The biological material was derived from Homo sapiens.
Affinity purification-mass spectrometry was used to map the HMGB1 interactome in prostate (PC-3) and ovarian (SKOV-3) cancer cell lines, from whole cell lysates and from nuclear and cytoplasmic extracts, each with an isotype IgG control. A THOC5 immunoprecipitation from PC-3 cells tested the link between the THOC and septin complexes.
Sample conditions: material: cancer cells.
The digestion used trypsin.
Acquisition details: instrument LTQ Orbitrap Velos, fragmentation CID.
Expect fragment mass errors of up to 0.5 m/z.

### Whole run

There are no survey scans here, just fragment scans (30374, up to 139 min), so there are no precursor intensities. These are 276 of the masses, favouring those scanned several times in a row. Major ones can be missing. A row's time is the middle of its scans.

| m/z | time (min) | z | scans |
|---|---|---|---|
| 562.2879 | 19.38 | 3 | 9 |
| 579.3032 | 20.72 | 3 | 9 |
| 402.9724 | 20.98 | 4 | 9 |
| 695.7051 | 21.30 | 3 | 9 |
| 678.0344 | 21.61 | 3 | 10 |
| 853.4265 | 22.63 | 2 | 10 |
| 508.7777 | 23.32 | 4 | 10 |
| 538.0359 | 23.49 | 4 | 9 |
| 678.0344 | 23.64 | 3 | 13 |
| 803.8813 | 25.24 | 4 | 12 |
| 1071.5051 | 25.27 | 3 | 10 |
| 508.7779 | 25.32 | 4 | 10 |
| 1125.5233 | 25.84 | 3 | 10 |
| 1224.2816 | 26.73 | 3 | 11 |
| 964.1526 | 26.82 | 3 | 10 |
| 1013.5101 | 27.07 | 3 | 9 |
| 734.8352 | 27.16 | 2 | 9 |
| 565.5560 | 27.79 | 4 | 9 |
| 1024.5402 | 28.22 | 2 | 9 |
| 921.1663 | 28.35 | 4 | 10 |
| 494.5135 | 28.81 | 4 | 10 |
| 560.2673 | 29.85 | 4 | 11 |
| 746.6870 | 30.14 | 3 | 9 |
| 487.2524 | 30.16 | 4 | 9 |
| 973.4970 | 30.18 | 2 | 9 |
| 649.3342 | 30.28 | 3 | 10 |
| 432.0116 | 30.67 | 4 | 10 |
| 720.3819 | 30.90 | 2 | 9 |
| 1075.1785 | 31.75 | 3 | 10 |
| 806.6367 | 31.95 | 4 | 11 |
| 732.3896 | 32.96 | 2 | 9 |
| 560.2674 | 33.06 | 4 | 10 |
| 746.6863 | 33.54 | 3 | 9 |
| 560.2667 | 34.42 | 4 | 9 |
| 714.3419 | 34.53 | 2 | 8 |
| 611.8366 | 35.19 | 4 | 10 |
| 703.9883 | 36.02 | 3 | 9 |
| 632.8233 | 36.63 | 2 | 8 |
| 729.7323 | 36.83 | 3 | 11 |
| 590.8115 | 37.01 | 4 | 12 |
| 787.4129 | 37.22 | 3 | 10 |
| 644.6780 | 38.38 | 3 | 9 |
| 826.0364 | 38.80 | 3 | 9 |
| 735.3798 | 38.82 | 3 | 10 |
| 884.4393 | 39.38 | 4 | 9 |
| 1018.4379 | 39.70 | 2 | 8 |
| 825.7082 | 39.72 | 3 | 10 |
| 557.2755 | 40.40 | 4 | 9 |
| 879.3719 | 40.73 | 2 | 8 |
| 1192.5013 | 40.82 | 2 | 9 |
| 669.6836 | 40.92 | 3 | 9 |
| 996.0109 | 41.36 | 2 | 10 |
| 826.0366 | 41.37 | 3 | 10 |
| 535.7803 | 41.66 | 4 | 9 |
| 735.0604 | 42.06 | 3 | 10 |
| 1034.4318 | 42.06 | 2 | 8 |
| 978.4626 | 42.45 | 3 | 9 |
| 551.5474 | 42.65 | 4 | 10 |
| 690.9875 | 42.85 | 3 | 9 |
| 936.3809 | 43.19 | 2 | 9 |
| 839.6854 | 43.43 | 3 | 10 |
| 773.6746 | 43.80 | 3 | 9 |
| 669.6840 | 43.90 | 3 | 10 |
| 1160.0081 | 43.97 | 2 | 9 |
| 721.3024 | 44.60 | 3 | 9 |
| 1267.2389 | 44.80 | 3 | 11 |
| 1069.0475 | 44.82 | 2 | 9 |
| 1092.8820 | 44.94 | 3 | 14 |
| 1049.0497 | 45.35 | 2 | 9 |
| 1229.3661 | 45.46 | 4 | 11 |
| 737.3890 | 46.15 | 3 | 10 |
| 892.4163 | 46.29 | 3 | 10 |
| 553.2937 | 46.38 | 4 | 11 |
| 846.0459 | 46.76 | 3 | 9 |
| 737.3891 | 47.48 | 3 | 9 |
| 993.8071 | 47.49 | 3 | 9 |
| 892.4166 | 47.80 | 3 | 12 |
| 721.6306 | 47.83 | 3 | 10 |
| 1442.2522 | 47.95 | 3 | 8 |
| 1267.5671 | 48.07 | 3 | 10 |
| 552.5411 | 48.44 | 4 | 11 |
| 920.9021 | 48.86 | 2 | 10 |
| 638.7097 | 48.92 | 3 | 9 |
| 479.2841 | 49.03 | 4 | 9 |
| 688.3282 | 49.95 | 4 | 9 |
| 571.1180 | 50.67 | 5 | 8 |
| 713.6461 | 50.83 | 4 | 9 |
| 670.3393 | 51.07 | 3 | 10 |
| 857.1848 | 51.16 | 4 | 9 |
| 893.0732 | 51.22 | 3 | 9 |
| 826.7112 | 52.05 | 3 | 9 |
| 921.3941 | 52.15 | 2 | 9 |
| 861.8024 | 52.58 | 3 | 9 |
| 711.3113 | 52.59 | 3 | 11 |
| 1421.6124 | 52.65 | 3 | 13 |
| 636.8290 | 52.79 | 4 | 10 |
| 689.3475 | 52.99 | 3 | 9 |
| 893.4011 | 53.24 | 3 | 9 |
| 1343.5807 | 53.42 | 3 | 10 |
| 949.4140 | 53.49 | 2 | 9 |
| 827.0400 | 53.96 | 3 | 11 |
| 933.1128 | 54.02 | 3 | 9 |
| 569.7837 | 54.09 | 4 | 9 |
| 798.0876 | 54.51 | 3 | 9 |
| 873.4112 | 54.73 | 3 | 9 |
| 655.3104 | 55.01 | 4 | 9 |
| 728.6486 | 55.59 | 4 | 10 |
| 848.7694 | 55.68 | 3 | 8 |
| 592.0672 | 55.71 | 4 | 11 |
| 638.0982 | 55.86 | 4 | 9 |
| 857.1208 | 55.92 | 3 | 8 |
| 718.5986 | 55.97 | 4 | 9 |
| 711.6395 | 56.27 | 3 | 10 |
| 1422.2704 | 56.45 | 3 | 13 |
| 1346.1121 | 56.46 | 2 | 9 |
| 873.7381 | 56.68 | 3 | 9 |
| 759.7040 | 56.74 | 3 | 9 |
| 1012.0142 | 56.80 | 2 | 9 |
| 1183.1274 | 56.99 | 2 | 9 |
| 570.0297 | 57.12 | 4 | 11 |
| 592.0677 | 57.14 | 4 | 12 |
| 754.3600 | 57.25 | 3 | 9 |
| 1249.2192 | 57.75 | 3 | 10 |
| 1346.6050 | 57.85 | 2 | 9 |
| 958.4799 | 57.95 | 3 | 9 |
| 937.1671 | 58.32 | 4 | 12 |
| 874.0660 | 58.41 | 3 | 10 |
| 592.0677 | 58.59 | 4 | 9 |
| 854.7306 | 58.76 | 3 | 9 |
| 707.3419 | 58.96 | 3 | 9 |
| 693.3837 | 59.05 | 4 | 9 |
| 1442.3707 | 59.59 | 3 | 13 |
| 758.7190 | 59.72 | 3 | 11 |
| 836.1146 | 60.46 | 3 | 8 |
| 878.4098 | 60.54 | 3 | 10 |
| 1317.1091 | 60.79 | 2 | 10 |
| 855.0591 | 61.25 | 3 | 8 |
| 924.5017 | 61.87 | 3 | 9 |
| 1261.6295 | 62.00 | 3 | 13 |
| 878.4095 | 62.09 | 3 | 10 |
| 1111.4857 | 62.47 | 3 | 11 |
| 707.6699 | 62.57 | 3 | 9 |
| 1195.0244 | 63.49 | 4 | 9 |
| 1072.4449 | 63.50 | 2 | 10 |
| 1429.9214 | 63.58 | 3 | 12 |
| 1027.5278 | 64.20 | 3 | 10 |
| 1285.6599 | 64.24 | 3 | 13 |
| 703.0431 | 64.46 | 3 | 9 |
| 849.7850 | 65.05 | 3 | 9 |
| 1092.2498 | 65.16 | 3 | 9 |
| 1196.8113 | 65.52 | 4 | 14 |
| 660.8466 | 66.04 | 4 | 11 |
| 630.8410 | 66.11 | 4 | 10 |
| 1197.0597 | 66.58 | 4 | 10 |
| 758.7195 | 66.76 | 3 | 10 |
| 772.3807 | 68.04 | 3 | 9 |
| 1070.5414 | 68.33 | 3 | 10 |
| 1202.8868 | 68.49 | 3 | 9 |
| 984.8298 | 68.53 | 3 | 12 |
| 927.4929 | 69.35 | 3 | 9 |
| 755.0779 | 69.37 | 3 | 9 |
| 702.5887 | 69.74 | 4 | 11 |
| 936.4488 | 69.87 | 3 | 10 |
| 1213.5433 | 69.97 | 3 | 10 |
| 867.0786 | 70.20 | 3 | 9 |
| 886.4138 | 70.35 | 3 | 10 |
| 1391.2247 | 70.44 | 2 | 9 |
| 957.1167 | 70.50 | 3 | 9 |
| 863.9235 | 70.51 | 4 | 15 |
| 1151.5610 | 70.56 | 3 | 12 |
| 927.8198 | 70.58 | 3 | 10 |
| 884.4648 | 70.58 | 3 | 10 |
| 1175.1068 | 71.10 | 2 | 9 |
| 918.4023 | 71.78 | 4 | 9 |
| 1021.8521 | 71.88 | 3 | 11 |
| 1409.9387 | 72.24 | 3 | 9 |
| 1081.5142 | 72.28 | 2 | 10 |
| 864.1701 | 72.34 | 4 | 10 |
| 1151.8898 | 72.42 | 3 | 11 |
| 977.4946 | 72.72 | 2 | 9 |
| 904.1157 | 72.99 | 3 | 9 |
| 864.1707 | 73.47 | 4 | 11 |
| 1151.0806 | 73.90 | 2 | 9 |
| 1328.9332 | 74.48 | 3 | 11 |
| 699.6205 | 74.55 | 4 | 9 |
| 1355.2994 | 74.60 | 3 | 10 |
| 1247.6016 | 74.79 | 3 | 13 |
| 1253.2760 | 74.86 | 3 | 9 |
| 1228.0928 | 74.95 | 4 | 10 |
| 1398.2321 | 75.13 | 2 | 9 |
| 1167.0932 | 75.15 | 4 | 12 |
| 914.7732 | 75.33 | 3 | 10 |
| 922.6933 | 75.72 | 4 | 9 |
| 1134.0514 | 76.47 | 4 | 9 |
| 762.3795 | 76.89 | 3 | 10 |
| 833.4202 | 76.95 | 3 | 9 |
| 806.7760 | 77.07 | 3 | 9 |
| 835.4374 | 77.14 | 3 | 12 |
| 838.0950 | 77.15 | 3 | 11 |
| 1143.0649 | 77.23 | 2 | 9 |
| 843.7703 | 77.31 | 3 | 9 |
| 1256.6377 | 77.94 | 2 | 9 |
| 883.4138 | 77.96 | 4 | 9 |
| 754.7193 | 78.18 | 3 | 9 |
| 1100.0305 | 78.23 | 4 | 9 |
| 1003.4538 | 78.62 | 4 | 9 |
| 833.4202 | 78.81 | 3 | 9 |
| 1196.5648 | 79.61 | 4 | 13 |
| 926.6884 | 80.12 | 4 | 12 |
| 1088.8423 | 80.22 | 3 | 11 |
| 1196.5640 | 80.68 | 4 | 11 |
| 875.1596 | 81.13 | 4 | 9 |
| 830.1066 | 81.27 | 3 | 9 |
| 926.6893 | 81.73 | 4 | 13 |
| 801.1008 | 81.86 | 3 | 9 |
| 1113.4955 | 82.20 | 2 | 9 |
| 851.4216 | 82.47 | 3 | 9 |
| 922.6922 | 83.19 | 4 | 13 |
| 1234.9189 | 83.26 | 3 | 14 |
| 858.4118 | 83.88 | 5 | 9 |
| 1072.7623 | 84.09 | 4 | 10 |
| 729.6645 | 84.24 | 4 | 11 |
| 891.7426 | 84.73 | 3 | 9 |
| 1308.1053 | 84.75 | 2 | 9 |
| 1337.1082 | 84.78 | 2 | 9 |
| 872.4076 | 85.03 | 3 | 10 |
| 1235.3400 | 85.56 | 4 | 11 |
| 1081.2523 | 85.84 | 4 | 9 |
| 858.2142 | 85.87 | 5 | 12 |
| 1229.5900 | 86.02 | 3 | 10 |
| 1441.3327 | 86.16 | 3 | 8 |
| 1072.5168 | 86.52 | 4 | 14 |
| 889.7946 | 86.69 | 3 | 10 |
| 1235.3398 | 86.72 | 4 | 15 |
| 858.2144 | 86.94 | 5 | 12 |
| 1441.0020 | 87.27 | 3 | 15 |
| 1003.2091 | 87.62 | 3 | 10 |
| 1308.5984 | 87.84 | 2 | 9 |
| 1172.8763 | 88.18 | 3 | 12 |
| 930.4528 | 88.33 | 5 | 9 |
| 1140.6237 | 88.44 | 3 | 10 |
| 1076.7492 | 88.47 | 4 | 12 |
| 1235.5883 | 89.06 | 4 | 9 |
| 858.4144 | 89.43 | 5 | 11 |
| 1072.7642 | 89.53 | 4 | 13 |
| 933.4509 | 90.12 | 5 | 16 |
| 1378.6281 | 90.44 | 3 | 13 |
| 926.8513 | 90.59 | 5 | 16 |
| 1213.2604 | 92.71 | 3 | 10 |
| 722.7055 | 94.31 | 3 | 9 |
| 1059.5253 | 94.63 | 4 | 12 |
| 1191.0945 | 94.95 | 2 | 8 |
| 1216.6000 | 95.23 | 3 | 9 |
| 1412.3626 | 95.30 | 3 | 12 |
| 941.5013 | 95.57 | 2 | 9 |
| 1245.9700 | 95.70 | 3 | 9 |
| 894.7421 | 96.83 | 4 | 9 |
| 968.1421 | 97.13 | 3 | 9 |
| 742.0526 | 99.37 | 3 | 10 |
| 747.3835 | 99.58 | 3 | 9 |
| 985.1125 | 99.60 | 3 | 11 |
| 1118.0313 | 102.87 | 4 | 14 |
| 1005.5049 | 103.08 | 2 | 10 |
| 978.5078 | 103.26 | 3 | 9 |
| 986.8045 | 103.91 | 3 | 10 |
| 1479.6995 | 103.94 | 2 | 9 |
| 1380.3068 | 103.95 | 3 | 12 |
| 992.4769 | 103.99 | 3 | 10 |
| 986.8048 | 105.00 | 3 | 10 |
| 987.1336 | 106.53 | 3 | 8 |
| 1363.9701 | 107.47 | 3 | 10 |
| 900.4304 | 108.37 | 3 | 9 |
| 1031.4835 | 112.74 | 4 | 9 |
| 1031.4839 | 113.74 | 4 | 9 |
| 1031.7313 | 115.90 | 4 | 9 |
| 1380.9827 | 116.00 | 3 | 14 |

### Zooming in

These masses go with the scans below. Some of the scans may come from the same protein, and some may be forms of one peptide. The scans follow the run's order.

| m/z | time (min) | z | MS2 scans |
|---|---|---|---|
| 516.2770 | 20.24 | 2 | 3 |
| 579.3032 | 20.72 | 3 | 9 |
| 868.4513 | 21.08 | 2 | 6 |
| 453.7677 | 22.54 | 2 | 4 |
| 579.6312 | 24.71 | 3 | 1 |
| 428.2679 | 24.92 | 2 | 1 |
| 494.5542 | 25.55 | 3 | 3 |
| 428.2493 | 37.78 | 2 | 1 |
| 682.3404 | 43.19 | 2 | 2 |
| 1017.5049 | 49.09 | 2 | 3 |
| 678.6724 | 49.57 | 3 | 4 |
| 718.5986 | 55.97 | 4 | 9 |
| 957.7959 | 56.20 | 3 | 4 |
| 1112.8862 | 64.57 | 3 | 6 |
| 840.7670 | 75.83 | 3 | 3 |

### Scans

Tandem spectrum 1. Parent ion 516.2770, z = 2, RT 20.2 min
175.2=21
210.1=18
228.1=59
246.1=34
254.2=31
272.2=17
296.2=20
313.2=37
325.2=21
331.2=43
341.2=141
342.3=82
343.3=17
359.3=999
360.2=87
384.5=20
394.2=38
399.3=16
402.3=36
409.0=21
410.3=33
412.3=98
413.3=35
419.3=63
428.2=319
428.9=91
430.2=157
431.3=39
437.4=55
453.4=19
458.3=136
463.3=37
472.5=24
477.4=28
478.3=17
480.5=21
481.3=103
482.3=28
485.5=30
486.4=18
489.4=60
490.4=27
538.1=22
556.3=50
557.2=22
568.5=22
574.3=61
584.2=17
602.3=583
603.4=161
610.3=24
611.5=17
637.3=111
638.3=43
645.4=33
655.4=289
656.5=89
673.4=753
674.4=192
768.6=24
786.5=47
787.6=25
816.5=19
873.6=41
Candidate peptides:
1. RVCAGEGLAR (speculative, 30%)
2. DVGSLASVQR (speculative, 15%)
From: Cytochrome P450 2E1 (CYP2E1, P05181), if the peptide is right
Fragment annotation for the leading candidate:
m/z 175.2: y1
m/z 246.1: y2
m/z 602.3: y6
m/z 673.4: y7
m/z 430.2: b4
m/z 786.5: b8
m/z 412.3: b4-H2O
m/z 331.2: a3
m/z 402.3: a4
m/z 341.2: y3-H2O or b3-H2O
m/z 359.3: y3 or b3
m/z 655.4: b7-H2O or y7-H2O
m/z 431.3: b4 M+1
m/z 603.4: y6 M+1
m/z 674.4: y7 M+1
m/z 787.6: b8 M+1

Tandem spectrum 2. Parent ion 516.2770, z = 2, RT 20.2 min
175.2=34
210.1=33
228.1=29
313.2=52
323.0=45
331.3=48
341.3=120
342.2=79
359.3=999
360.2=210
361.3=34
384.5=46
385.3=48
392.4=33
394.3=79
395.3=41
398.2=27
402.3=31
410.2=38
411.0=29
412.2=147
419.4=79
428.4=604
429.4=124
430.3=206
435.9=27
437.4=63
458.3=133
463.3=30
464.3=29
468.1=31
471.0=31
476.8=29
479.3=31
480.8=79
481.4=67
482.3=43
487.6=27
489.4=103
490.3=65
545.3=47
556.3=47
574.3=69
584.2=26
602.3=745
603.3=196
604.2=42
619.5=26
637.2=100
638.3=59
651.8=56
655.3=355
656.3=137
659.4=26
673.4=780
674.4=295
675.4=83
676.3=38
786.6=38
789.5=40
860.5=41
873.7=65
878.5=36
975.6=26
Candidate peptides:
1. RVCAGEGLAR (good, 85%)
From: Cytochrome P450 2E1 (CYP2E1, P05181)
Fragment annotation:
m/z 175.2: y1
m/z 545.3: y5
m/z 602.3: y6
m/z 673.4: y7
m/z 430.3: b4
m/z 786.6: b8
m/z 412.2: b4-H2O
m/z 655.3: b7-H2O
m/z 331.3: a3
m/z 402.3: a4
m/z 341.3: b3-H2O or y3-H2O
m/z 359.3: y3 or b3
m/z 603.3: y6 M+1
m/z 674.4: y7 M+1

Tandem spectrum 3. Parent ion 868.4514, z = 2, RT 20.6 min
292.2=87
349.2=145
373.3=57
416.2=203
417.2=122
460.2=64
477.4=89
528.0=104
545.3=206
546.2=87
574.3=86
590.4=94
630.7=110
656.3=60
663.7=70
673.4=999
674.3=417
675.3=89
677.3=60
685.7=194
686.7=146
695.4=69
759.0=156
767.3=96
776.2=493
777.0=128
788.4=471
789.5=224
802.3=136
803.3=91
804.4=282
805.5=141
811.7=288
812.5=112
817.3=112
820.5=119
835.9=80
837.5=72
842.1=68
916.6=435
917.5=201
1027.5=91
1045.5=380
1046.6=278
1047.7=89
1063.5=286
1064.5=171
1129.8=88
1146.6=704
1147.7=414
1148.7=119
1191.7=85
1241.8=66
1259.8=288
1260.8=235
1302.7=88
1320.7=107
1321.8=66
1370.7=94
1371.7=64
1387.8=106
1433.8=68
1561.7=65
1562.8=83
Candidate peptides:
1. NAYQLTEKDKEIQR (firm, 99%)
From: Centrosomal protein of 55 kDa (CEP55, Q53EZ4)
Fragment annotation:
m/z 416.2: y3
m/z 545.3: y4
m/z 673.4: y5
m/z 788.4: y6
m/z 916.6: y7
m/z 1045.5: y8
m/z 1146.6: y9
m/z 1259.8: y10
m/z 1387.8: y11
m/z 776.2: y12++
m/z 811.7: y13++
m/z 349.2: b3
m/z 590.4: b5
m/z 820.5: b7
m/z 1063.5: b9
m/z 1191.7: b10
m/z 1320.7: b11
m/z 1433.8: b12
m/z 1561.7: b13
m/z 656.3: y5-NH3
m/z 1027.5: y8-H2O
m/z 1241.8: y10-H2O
m/z 1370.7: y11-NH3
m/z 460.2: b4-NH3
m/z 1302.7: b11-H2O
m/z 546.2: y4 M+1
m/z 674.3: y5 M+1
m/z 789.5: y6 M+1
m/z 917.5: y7 M+1
m/z 1046.6: y8 M+1
m/z 1064.5: b9 M+1
m/z 1147.7: y9 M+1
m/z 1260.8: y10 M+1
m/z 1321.8: b11 M+1
m/z 1371.7: y11-NH3 M+1

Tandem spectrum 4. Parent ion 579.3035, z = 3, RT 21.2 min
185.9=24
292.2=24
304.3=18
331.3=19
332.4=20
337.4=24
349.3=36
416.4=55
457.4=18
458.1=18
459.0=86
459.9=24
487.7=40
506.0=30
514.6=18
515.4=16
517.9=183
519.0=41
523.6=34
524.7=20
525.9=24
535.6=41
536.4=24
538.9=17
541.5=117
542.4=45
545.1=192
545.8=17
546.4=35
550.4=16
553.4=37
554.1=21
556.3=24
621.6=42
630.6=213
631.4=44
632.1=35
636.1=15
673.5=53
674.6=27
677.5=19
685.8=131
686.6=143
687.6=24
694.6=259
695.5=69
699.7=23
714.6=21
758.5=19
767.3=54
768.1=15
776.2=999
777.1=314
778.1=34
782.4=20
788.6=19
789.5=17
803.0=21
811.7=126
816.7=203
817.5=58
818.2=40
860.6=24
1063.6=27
Same neutral mass as scan 3, in a different charge state. Recurring here: that scan's b3, b9, y3, y12++ and y13++.
Candidate peptides:
1. NAYQLTEKDKEIQR (firm, 99%)
From: Centrosomal protein of 55 kDa (CEP55, Q53EZ4)
Fragment annotation:
m/z 416.4: y3
m/z 459.0: y7++
m/z 630.6: y10++
m/z 694.6: y11++
m/z 776.2: y12++
m/z 517.9: y12+++
m/z 811.7: y13++
m/z 541.5: y13+++
m/z 349.3: b3
m/z 1063.6: b9
m/z 685.8: y11-H2O++ or y11-NH3++

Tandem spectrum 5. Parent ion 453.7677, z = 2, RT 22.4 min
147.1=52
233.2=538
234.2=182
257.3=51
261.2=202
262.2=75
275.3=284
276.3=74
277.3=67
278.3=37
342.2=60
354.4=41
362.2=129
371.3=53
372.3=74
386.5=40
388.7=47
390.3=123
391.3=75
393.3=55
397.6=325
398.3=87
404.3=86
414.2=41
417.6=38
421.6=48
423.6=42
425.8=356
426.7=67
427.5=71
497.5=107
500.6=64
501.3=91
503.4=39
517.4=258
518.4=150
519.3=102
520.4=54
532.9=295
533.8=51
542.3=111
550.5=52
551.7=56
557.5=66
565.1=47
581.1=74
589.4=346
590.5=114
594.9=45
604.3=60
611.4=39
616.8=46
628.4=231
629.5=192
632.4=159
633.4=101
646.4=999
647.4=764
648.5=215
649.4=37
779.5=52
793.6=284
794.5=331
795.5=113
Candidate peptides:
1. IFELEKK (good, 90%)
From: Centrosomal protein of 55 kDa (CEP55, Q53EZ4)
Fragment annotation:
m/z 147.1: y1
m/z 275.3: y2
m/z 404.3: y3
m/z 517.4: y4
m/z 646.4: y5
m/z 793.6: y6
m/z 397.6: y6++
m/z 261.2: b2
m/z 390.3: b3
m/z 503.4: b4
m/z 632.4: b5
m/z 257.3: y2-H2O
m/z 372.3: b3-H2O
m/z 233.2: a2
m/z 362.2: a3

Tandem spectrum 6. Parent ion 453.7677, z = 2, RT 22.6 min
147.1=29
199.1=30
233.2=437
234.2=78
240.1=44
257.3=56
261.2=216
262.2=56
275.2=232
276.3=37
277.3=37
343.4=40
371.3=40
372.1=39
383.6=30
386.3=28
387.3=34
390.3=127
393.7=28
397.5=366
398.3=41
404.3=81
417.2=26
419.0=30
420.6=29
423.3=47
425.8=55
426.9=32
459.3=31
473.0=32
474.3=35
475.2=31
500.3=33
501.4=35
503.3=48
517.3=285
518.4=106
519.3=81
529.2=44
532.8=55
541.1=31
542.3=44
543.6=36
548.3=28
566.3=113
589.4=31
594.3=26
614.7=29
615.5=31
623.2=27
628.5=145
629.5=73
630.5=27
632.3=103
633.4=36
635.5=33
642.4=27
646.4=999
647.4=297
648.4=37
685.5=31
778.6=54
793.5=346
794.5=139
The same precursor as scan 5 and at about the same time. Recurring here: scan 5's b5, y1, y2, y3, y4, y5, y6 and y6++.
Candidate peptides:
1. IFELEKK (firm, 99%)
From: Centrosomal protein of 55 kDa (CEP55, Q53EZ4)
Fragment annotation:
m/z 147.1: y1
m/z 275.2: y2
m/z 404.3: y3
m/z 517.3: y4
m/z 646.4: y5
m/z 793.5: y6
m/z 397.5: y6++
m/z 261.2: b2
m/z 390.3: b3
m/z 503.3: b4
m/z 632.3: b5
m/z 257.3: y2-H2O
m/z 386.3: y3-H2O
m/z 500.3: y4-NH3
m/z 628.5: y5-H2O
m/z 233.2: a2
m/z 518.4: y4 M+1
m/z 633.4: b5 M+1
m/z 647.4: y5 M+1
m/z 794.5: y6 M+1

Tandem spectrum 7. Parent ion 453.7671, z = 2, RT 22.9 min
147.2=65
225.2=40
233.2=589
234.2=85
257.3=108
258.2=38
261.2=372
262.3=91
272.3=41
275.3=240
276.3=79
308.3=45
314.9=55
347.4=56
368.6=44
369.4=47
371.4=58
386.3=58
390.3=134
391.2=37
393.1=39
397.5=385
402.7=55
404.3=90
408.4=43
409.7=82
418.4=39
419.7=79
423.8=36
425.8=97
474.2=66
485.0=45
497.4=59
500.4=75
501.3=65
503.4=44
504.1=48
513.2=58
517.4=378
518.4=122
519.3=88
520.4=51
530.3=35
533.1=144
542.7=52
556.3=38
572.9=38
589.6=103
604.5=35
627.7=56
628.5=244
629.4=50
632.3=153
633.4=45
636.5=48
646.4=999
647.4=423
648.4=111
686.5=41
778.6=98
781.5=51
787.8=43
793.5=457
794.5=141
The same precursor as scan 5 and at about the same time. Recurring here: scan 5's b5, y1, y2, y3, y4, y5, y6 and y6++.
Candidate peptides:
1. IFELEKK (good, 90%)
From: Centrosomal protein of 55 kDa (CEP55, Q53EZ4)
Fragment annotation:
m/z 147.2: y1
m/z 275.3: y2
m/z 404.3: y3
m/z 517.4: y4
m/z 646.4: y5
m/z 793.5: y6
m/z 397.5: y6++
m/z 261.2: b2
m/z 390.3: b3
m/z 503.4: b4
m/z 632.3: b5
m/z 257.3: y2-H2O
m/z 386.3: y3-H2O
m/z 500.4: y4-NH3
m/z 628.5: y5-H2O
m/z 233.2: a2
m/z 391.2: b3 M+1
m/z 518.4: y4 M+1
m/z 633.4: b5 M+1
m/z 647.4: y5 M+1
m/z 794.5: y6 M+1

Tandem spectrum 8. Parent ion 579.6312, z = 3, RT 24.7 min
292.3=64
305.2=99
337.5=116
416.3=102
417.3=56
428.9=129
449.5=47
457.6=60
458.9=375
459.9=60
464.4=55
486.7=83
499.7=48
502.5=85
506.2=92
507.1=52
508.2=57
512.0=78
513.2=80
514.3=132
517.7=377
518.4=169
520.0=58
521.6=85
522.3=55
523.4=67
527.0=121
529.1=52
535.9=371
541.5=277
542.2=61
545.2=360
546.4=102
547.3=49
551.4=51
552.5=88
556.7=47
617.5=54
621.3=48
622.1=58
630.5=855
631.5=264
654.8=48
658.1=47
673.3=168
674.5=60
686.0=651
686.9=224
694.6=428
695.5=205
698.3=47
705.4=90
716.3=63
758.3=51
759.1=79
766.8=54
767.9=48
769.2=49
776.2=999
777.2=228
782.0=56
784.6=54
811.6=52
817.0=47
Relative to scan 4, this peptide measures about 0.98 Da heavier. Shared peaks include scan 4's y3, y7++, y10++, y11++, y12++, y12+++, y13++ and y13+++.
Candidate peptides:
1. N(deam)AYQLTEKDKEIQR (fair, 75%)
2. NAYQ(deam)LTEKDKEIQR (speculative, 20%)
From: Centrosomal protein of 55 kDa (CEP55, Q53EZ4)
Fragment annotation for the leading candidate:
m/z 416.3: y3
m/z 545.2: y4
m/z 673.3: y5
m/z 458.9: y7++
m/z 630.5: y10++
m/z 694.6: y11++
m/z 776.2: y12++
m/z 517.7: y12+++
m/z 811.6: y13++
m/z 541.5: y13+++
m/z 514.3: y8-H2O++
m/z 546.4: y4 M+1
m/z 674.5: y5 M+1

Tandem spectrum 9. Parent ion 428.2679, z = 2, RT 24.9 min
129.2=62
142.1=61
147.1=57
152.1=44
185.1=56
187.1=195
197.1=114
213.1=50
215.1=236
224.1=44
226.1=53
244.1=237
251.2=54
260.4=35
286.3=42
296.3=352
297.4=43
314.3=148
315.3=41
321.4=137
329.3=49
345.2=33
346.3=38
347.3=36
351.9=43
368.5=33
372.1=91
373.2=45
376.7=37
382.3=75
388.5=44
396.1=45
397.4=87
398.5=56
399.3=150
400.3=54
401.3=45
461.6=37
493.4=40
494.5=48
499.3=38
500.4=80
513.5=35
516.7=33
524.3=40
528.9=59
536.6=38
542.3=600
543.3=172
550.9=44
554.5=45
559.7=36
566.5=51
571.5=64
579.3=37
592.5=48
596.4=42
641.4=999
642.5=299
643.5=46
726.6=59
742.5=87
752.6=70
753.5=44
Candidate peptides:
1. KDLAAIPK (speculative, 15%)
2. KDLAALPK (speculative, 15%)
3. EPLQKLK (speculative, 5%)
From: Actin-binding LIM protein 1 (ABLIM1, O14639) (or a close relative), if the peptide is right
Fragment annotation for the leading candidate:
m/z 147.1: y1
m/z 329.3: a3
m/z 215.1: y4++ or b4++
m/z 244.1: b2 or y2

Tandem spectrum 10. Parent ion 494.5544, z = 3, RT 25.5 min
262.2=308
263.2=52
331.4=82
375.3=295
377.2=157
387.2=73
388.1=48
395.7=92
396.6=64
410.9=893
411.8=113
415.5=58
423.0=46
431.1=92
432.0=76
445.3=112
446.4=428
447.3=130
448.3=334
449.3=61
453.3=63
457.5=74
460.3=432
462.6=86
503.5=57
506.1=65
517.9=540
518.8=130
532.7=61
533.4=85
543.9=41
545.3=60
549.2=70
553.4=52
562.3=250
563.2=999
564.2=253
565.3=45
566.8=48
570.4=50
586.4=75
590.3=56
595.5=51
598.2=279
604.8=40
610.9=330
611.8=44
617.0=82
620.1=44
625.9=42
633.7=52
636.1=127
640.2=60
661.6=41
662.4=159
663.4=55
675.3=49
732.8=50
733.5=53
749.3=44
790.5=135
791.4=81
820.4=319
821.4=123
Candidate peptides: not identified

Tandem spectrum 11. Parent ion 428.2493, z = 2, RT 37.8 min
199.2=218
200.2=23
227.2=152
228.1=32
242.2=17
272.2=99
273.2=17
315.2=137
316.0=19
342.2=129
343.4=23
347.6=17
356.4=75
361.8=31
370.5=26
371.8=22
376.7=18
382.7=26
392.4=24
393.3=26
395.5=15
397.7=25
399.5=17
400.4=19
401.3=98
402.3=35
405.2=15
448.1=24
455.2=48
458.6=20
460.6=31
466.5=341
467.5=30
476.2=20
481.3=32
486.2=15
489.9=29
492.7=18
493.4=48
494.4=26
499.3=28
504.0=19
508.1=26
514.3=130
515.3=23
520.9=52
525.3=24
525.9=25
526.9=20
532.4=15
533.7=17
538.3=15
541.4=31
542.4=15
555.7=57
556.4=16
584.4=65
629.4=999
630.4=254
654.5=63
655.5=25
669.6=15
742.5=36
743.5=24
Candidate peptides:
1. LLDLEPR (firm, 98%)
From: Tubulin gamma-2 chain (TUBG2, Q9NRH3) (or a close relative)
Fragment annotation:
m/z 272.2: y2
m/z 401.3: y3
m/z 514.3: y4
m/z 629.4: y5
m/z 315.2: y5++
m/z 742.5: y6
m/z 371.8: y6++
m/z 227.2: b2
m/z 342.2: b3
m/z 455.2: b4
m/z 584.4: b5
m/z 199.2: a2
m/z 402.3: y3 M+1
m/z 515.3: y4 M+1
m/z 630.4: y5 M+1

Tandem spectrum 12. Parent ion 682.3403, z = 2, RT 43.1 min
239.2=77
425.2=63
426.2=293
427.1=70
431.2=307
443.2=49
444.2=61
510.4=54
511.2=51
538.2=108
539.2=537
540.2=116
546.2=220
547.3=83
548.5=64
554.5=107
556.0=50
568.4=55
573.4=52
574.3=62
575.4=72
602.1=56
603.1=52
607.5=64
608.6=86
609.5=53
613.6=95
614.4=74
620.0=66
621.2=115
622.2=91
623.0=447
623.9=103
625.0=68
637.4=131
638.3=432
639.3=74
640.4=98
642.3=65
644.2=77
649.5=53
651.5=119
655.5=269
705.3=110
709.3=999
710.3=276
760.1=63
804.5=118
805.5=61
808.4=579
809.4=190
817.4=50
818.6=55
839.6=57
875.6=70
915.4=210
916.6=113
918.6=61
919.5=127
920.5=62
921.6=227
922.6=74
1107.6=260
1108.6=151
Candidate peptides:
1. QQWLVYDQQR (firm, 99%)
From: Centrosomal protein of 55 kDa (CEP55, Q53EZ4)
Fragment annotation:
m/z 431.2: y3
m/z 546.2: y4
m/z 709.3: y5
m/z 808.4: y6
m/z 921.6: y7
m/z 1107.6: y8
m/z 554.5: y8++
m/z 443.2: b3
m/z 655.5: b5
m/z 818.6: b6
m/z 239.2: b2-H2O
m/z 425.2: b3-H2O
m/z 426.2: b3-NH3
m/z 538.2: b4-H2O
m/z 539.2: b4-NH3
m/z 637.4: b5-H2O
m/z 638.3: b5-NH3
m/z 915.4: b7-H2O
m/z 427.1: b3-NH3 M+1
m/z 540.2: b4-NH3 M+1
m/z 547.3: y4 M+1
m/z 639.3: b5-NH3 M+1
m/z 710.3: y5 M+1
m/z 809.4: y6 M+1
m/z 916.6: b7-H2O M+1
m/z 922.6: y7 M+1
m/z 1108.6: y8 M+1

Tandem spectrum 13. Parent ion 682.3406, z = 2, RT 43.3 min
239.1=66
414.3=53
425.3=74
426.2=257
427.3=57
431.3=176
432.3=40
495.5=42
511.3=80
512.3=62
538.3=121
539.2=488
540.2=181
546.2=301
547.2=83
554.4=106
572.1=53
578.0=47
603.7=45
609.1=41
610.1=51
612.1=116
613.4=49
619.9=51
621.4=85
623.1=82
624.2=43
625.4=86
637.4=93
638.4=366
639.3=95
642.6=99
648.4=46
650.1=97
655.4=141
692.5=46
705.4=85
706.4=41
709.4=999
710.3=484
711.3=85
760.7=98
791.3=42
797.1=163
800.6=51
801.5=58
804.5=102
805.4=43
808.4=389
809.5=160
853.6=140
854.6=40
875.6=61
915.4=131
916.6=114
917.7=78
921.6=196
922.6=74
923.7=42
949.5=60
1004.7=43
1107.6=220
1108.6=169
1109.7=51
The same precursor as scan 12 and at about the same time. The peaks in common include that scan's b5, y3, y4, y5, y6, y7, y8 and y8++.
Candidate peptides:
1. QQWLVYDQQR (firm, 99%)
From: Centrosomal protein of 55 kDa (CEP55, Q53EZ4)
Fragment annotation:
m/z 431.3: y3
m/z 546.2: y4
m/z 709.4: y5
m/z 808.4: y6
m/z 921.6: y7
m/z 1107.6: y8
m/z 554.4: y8++
m/z 655.4: b5
m/z 791.3: y6-NH3
m/z 239.1: b2-H2O
m/z 425.3: b3-H2O
m/z 426.2: b3-NH3
m/z 538.3: b4-H2O
m/z 539.2: b4-NH3
m/z 637.4: b5-H2O
m/z 638.4: b5-NH3
m/z 800.6: b6-H2O
m/z 801.5: b6-NH3
m/z 915.4: b7-H2O
m/z 427.3: b3-NH3 M+1
m/z 432.3: y3 M+1
m/z 540.2: b4-NH3 M+1
m/z 547.2: y4 M+1
m/z 639.3: b5-NH3 M+1
m/z 710.3: y5 M+1
m/z 809.5: y6 M+1
m/z 922.6: y7 M+1
m/z 1108.6: y8 M+1

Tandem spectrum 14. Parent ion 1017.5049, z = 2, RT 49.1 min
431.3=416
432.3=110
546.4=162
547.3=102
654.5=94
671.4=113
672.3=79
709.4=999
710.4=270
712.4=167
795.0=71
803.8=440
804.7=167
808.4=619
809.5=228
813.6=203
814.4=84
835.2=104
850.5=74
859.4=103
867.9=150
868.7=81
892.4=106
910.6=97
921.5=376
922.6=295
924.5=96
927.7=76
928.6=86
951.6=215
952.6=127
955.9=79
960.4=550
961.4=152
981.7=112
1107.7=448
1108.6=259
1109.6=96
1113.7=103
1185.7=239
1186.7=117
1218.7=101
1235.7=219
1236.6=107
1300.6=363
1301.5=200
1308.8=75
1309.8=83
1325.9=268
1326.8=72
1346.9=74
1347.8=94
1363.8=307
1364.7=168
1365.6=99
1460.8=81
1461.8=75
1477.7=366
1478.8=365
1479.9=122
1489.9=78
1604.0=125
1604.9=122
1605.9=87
Compared with scan 13, the neutral mass is about 670.33 Da heavier. Shared peaks include that scan's y3, y4, y5, y6, y7 and y8. Moved by the same mass: scan 13's b5 to 1325.9 (b11 here).
Candidate peptides:
1. DALEKNQQWLVYDQQR (firm, 99%)
From: Centrosomal protein of 55 kDa (CEP55, Q53EZ4)
Fragment annotation:
m/z 431.3: y3
m/z 546.4: y4
m/z 709.4: y5
m/z 808.4: y6
m/z 921.5: y7
m/z 1107.7: y8
m/z 1235.7: y9
m/z 1363.8: y10
m/z 1477.7: y11
m/z 1605.9: y12
m/z 803.8: y12++
m/z 924.5: y14++
m/z 960.4: y15++
m/z 671.4: b6
m/z 927.7: b8
m/z 1113.7: b9
m/z 1325.9: b11
m/z 1604.0: b13
m/z 1218.7: y9-NH3
m/z 1346.9: y10-NH3
m/z 1308.8: b11-NH3
m/z 654.5: b6-NH3 or b11-H2O++
m/z 1460.8: y11-NH3 or a12
m/z 432.3: y3 M+1
m/z 710.4: y5 M+1
m/z 809.5: y6 M+1
m/z 1108.6: y8 M+1
m/z 1236.6: y9 M+1
m/z 1326.8: b11 M+1
m/z 1364.7: y10 M+1
m/z 1478.8: y11 M+1
m/z 1604.9: b13 M+1

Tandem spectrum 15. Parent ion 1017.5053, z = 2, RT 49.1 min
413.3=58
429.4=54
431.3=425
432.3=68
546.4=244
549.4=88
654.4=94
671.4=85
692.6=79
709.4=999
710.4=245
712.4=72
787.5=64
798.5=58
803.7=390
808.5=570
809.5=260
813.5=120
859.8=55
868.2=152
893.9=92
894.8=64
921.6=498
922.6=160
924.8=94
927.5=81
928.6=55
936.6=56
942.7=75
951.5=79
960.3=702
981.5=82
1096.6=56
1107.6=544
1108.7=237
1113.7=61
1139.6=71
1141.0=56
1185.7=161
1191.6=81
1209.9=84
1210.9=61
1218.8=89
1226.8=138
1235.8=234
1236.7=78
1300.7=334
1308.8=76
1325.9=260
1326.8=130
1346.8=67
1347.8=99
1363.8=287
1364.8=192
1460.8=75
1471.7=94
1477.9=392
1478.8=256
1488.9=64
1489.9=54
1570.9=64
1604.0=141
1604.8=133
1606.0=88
Same precursor as scan 14 and at about the same time. The peaks in common include scan 14's y7, y8, y9, y10, y11, y12++, y14++ and y15++.
Candidate peptides:
1. DALEKNQQWLVYDQQR (firm, 99%)
From: Centrosomal protein of 55 kDa (CEP55, Q53EZ4)
Fragment annotation:
m/z 431.3: y3
m/z 546.4: y4
m/z 709.4: y5
m/z 808.5: y6
m/z 921.6: y7
m/z 1107.6: y8
m/z 1235.8: y9
m/z 1363.8: y10
m/z 1477.9: y11
m/z 803.7: y12++
m/z 868.2: y13++
m/z 924.8: y14++
m/z 960.3: y15++
m/z 429.4: b4
m/z 671.4: b6
m/z 927.5: b8
m/z 1113.7: b9
m/z 1226.8: b10
m/z 1325.9: b11
m/z 1488.9: b12
m/z 1604.0: b13
m/z 413.3: y3-H2O
m/z 692.6: y5-NH3
m/z 1218.8: y9-NH3
m/z 1346.8: y10-NH3
m/z 654.4: b6-NH3
m/z 1096.6: b9-NH3
m/z 1308.8: b11-NH3
m/z 432.3: y3 M+1
m/z 710.4: y5 M+1
m/z 809.5: y6 M+1
m/z 922.6: y7 M+1
m/z 928.6: b8 M+1
m/z 1108.7: y8 M+1
m/z 1236.7: y9 M+1
m/z 1326.8: b11 M+1
m/z 1364.8: y10 M+1
m/z 1478.8: y11 M+1
m/z 1489.9: b12 M+1
m/z 1604.8: b13 M+1

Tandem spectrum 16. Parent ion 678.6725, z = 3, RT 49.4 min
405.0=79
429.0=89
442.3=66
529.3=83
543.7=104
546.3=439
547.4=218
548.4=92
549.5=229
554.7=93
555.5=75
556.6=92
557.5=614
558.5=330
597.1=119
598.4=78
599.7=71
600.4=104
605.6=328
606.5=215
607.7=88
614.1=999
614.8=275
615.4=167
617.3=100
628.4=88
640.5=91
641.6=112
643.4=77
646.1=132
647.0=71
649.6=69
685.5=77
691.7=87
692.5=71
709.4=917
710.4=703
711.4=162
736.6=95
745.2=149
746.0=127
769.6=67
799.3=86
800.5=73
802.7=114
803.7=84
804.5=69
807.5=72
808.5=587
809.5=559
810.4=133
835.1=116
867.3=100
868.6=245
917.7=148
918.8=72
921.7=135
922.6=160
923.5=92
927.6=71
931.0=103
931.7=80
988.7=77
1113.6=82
The same neutral mass as scan 15, at another charge and at about the same time. The peaks in common include scan 15's b8, b9, y4, y5 and y6.
Candidate peptides:
1. DALEKNQQWLVYDQQR (firm, 99%)
From: Centrosomal protein of 55 kDa (CEP55, Q53EZ4)
Fragment annotation:
m/z 546.3: y4
m/z 709.4: y5
m/z 808.5: y6
m/z 405.0: y6++
m/z 927.6: b8
m/z 1113.6: b9
m/z 557.5: b9++
m/z 614.1: b10++
m/z 745.2: b12++
m/z 802.7: b13++
m/z 921.7: y7 or b15-H2O++

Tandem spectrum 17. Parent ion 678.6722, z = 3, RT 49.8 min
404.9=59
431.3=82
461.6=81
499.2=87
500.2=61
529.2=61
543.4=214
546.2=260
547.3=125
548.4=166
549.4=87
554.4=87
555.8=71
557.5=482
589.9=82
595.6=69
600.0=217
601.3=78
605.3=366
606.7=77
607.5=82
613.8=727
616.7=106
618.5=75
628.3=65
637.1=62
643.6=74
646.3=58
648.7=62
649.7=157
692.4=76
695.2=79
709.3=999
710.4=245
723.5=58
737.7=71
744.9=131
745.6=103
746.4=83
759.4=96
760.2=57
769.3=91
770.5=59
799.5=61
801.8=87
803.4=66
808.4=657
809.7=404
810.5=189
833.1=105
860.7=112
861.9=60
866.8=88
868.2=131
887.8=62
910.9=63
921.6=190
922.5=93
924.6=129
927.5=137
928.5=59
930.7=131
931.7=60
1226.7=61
Same neutral mass as scan 14, in a different charge state. Shared peaks include scan 14's b8, y3, y4, y5, y6, y7, y12++ and y14++.
Candidate peptides:
1. DALEKNQQWLVYDQQR (firm, 99%)
From: Centrosomal protein of 55 kDa (CEP55, Q53EZ4)
Fragment annotation:
m/z 431.3: y3
m/z 546.2: y4
m/z 709.3: y5
m/z 808.4: y6
m/z 404.9: y6++
m/z 921.6: y7
m/z 461.6: y7++
m/z 554.4: y8++
m/z 618.5: y9++
m/z 803.4: y12++
m/z 868.2: y13++
m/z 924.6: y14++
m/z 799.5: b7
m/z 927.5: b8
m/z 1226.7: b10
m/z 613.8: b10++
m/z 744.9: b12++
m/z 866.8: b14++
m/z 930.7: b15++
m/z 692.4: y5-NH3
m/z 548.4: b9-H2O++
m/z 557.5: b9++ or b5
m/z 605.3: b10-H2O++ or b10-NH3++
m/z 547.3: y4 M+1
m/z 710.4: y5 M+1
m/z 922.5: y7 M+1
m/z 928.5: b8 M+1

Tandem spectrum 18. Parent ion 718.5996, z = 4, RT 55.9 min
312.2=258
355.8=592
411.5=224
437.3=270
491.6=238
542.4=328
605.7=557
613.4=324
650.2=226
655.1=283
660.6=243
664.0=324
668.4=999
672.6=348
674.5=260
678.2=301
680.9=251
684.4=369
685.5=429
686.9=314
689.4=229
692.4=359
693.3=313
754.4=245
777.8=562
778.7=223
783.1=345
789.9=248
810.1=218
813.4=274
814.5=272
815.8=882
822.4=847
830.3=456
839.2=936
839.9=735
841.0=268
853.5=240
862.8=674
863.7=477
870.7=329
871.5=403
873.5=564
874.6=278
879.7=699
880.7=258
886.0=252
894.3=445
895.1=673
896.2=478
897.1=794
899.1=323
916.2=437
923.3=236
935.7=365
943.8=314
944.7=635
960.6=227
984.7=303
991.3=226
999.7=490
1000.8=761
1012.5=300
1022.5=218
Candidate peptides:
1. SPTAALNESLVECPKCNIQYPATEHR (good, 90%)
From: Centrosomal protein of 55 kDa (CEP55, Q53EZ4)
Fragment annotation:
m/z 312.2: y2
m/z 542.4: y4
m/z 613.4: y5
m/z 873.5: y7
m/z 437.3: y7++
m/z 830.3: y14++
m/z 895.1: y15++
m/z 944.7: y16++
m/z 871.5: b9
m/z 822.4: b16++
m/z 879.7: b17++
m/z 886.0: y15-H2O++
m/z 853.5: b9-H2O
m/z 813.4: b16-H2O++
m/z 874.6: y7 M+1

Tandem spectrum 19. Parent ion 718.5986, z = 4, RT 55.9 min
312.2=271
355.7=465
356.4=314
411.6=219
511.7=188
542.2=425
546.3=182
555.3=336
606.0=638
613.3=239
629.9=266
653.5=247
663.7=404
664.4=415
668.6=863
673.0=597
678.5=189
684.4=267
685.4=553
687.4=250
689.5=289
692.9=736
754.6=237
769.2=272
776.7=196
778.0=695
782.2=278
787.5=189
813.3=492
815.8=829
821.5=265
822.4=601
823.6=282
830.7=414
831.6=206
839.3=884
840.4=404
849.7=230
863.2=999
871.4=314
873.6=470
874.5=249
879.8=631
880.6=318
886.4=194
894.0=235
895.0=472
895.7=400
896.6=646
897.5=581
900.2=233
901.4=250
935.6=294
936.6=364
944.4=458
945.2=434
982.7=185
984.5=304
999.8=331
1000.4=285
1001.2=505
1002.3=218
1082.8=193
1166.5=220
Same precursor as scan 18 and at about the same time. Shared peaks include that scan's b17++, y2, y4, y5, y7, y14++, y15++ and y16++.
Candidate peptides:
1. SPTAALNESLVECPKCNIQYPATEHR (good, 90%)
From: Centrosomal protein of 55 kDa (CEP55, Q53EZ4)
Fragment annotation:
m/z 312.2: y2
m/z 542.2: y4
m/z 613.3: y5
m/z 873.6: y7
m/z 830.7: y14++
m/z 895.0: y15++
m/z 944.4: y16++
m/z 1166.5: y20++
m/z 778.0: y20+++
m/z 815.8: y21+++
m/z 839.3: y22+++
m/z 896.6: y24+++
m/z 871.4: b9
m/z 984.5: b10
m/z 822.4: b16++
m/z 879.8: b17++
m/z 999.8: b19++
m/z 821.5: y14-H2O++
m/z 935.6: y16-H2O++ or b18++
m/z 1001.2: y17++ or y8
m/z 874.5: y7 M+1

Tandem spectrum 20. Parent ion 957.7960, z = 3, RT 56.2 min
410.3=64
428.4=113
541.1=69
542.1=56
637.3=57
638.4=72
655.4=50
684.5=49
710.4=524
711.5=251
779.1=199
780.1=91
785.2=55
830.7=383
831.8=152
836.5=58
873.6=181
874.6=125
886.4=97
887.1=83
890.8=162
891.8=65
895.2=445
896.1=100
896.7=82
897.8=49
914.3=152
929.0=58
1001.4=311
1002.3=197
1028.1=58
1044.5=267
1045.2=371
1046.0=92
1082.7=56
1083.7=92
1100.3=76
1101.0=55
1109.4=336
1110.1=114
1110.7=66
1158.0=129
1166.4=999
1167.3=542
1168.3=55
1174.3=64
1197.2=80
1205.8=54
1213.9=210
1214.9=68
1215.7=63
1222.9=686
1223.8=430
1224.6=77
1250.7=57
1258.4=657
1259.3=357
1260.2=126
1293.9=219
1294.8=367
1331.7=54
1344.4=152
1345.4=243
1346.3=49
The same neutral mass as scan 19, at another charge and at about the same time. Recurring here: scan 19's y7, y14++, y15++, y20++ and y24+++.
Candidate peptides:
1. SPTAALNESLVECPKCNIQYPATEHR (good, 90%)
From: Centrosomal protein of 55 kDa (CEP55, Q53EZ4)
Fragment annotation:
m/z 710.4: y6
m/z 873.6: y7
m/z 1331.7: y11
m/z 779.1: y13++
m/z 830.7: y14++
m/z 895.2: y15++
m/z 1044.5: y18++
m/z 1109.4: y19++
m/z 1166.4: y20++
m/z 1222.9: y21++
m/z 1258.4: y22++
m/z 1293.9: y23++
m/z 1344.4: y24++
m/z 896.7: y24+++
m/z 929.0: y25+++
m/z 428.4: b5
m/z 655.4: b7
m/z 1083.7: b11
m/z 410.3: b5-H2O
m/z 637.3: b7-H2O
m/z 638.4: b7-NH3
m/z 1001.4: y8 or y17++
m/z 711.5: y6 M+1
m/z 874.6: y7 M+1

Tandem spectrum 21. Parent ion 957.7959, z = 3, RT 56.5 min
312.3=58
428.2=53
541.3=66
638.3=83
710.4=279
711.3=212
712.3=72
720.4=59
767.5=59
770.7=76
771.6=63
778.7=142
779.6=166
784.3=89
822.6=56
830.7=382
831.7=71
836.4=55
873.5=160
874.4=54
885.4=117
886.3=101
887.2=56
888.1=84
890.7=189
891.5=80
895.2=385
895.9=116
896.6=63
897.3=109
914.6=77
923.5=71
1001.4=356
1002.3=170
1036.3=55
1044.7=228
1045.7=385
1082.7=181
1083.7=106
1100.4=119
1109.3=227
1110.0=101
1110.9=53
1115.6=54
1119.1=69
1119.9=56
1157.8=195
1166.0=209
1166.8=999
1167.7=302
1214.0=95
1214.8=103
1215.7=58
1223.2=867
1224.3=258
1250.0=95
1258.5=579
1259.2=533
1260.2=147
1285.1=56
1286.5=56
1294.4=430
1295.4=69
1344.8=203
Same precursor as scan 20 and at about the same time. Recurring here: that scan's y6, y7, y14++, y15++, y18++, y19++, y22++ and y24+++.
Candidate peptides:
1. SPTAALNESLVECPKCNIQYPATEHR (good, 90%)
From: Centrosomal protein of 55 kDa (CEP55, Q53EZ4)
Fragment annotation:
m/z 312.3: y2
m/z 710.4: y6
m/z 873.5: y7
m/z 830.7: y14++
m/z 895.2: y15++
m/z 1044.7: y18++
m/z 1109.3: y19++
m/z 1258.5: y22++
m/z 896.6: y24+++
m/z 428.2: b5
m/z 541.3: b6
m/z 784.3: b8
m/z 822.6: b16++
m/z 638.3: b7-NH3
m/z 767.5: b8-NH3
m/z 1001.4: y8 or y17++
m/z 1166.0: b22++ or y20++
m/z 874.4: y7 M+1

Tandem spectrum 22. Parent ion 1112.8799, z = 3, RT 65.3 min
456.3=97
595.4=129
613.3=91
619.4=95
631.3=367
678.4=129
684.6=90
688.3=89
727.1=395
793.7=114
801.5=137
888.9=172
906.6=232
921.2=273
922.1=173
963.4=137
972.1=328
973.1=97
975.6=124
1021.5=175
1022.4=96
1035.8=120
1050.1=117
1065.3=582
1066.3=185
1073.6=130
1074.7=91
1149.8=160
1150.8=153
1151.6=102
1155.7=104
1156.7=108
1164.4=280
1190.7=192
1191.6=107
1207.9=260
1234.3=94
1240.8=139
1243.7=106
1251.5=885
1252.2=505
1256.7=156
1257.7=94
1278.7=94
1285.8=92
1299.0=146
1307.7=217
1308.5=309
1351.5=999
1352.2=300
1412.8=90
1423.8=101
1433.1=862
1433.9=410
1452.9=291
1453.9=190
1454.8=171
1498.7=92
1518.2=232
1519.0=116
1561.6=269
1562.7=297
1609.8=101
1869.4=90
Candidate peptides:
1. QSSGLYSLSSVVSVTSSSQPVTCNVAHPATNTK (good, 90%)
Fragment annotation:
m/z 631.3: y6
m/z 1256.7: y12
m/z 678.4: y13++
m/z 1452.9: y14
m/z 727.1: y14++
m/z 972.1: y19++
m/z 1021.5: y20++
m/z 1065.3: y21++
m/z 1164.4: y23++
m/z 1207.9: y24++
m/z 1251.5: y25++
m/z 1307.7: y26++
m/z 1351.5: y27++
m/z 1433.1: y28++
m/z 1518.2: y30++
m/z 1561.6: y31++
m/z 613.3: y6-H2O
m/z 1562.7: y15-H2O
m/z 1423.8: y28-H2O++
m/z 456.3: b5-NH3
m/z 1190.7: b12-H2O
m/z 1278.7: b13-NH3
m/z 1240.8: b25-H2O++
m/z 1155.7: y11 or y23-NH3++
m/z 1191.6: b12-H2O M+1
m/z 1257.7: y12 M+1
m/z 1453.9: y14 M+1

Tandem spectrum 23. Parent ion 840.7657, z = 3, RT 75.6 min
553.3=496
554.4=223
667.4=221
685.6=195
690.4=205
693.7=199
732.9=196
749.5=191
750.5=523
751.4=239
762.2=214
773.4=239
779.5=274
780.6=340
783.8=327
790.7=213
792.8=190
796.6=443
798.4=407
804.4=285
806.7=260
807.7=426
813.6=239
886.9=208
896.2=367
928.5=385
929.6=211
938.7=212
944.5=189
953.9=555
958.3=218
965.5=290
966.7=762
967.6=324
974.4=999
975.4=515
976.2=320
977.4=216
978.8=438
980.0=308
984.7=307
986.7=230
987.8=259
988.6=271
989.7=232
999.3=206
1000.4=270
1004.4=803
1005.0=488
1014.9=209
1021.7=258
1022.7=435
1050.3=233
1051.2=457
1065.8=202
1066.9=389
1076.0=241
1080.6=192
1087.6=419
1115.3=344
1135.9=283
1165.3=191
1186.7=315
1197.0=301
Candidate peptides:
1. KYEETQKEVHNLNQLLYSQR (firm, 99%)
From: Centrosomal protein of 55 kDa (CEP55, Q53EZ4)
Fragment annotation:
m/z 553.3: y4
m/z 779.5: y6
m/z 1021.7: y8
m/z 1115.3: y18++
m/z 1197.0: y19++
m/z 750.5: b12++
m/z 984.7: b16++
m/z 693.7: y11++ or b11++
m/z 807.7: y13++ or b13++
m/z 554.4: y4 M+1

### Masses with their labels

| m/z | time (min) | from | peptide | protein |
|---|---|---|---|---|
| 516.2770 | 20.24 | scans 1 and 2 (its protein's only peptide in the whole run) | RVCAGEGLAR | CYP2E1 (rests on one peptide) |
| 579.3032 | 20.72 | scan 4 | NAYQLTEKDKEIQR | CEP55 |
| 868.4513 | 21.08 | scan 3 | NAYQLTEKDKEIQR | CEP55 |
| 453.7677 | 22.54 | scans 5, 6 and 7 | IFELEKK | CEP55 |
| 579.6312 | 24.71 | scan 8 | N(deam)AYQLTEKDKEIQR (site uncertain) | CEP55 |
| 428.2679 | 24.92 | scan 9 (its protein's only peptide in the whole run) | KDLAAIPK (only a guess) | ABLIM1 (or a close relative), if the peptide is right (rests on one peptide) |
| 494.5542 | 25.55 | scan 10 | unassigned | - |
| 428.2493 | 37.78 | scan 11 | LLDLEPR | TUBG2 (or a close relative) |
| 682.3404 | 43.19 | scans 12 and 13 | QQWLVYDQQR | CEP55 |
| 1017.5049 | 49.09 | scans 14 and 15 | DALEKNQQWLVYDQQR | CEP55 |
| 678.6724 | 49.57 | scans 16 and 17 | DALEKNQQWLVYDQQR | CEP55 |
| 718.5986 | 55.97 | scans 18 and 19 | SPTAALNESLVECPKCNIQYPATEHR | CEP55 |
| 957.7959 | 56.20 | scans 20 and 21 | SPTAALNESLVECPKCNIQYPATEHR | CEP55 |
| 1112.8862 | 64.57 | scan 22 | QSSGLYSLSSVVSVTSSSQPVTCNVAHPATNTK | - |
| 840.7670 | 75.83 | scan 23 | KYEETQKEVHNLNQLLYSQR | CEP55 |

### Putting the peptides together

- Scans 3, 4, 5, 6, 7, 8, 12, 13, 14, 15, 16, 17, 18, 19, 20, 21 and 23: 6 peptides of Centrosomal protein of 55 kDa (CEP55, Q53EZ4). These scans cover residues 73-86, 176-191, 202-208, 268-287 and 428-453 of its 464 residues.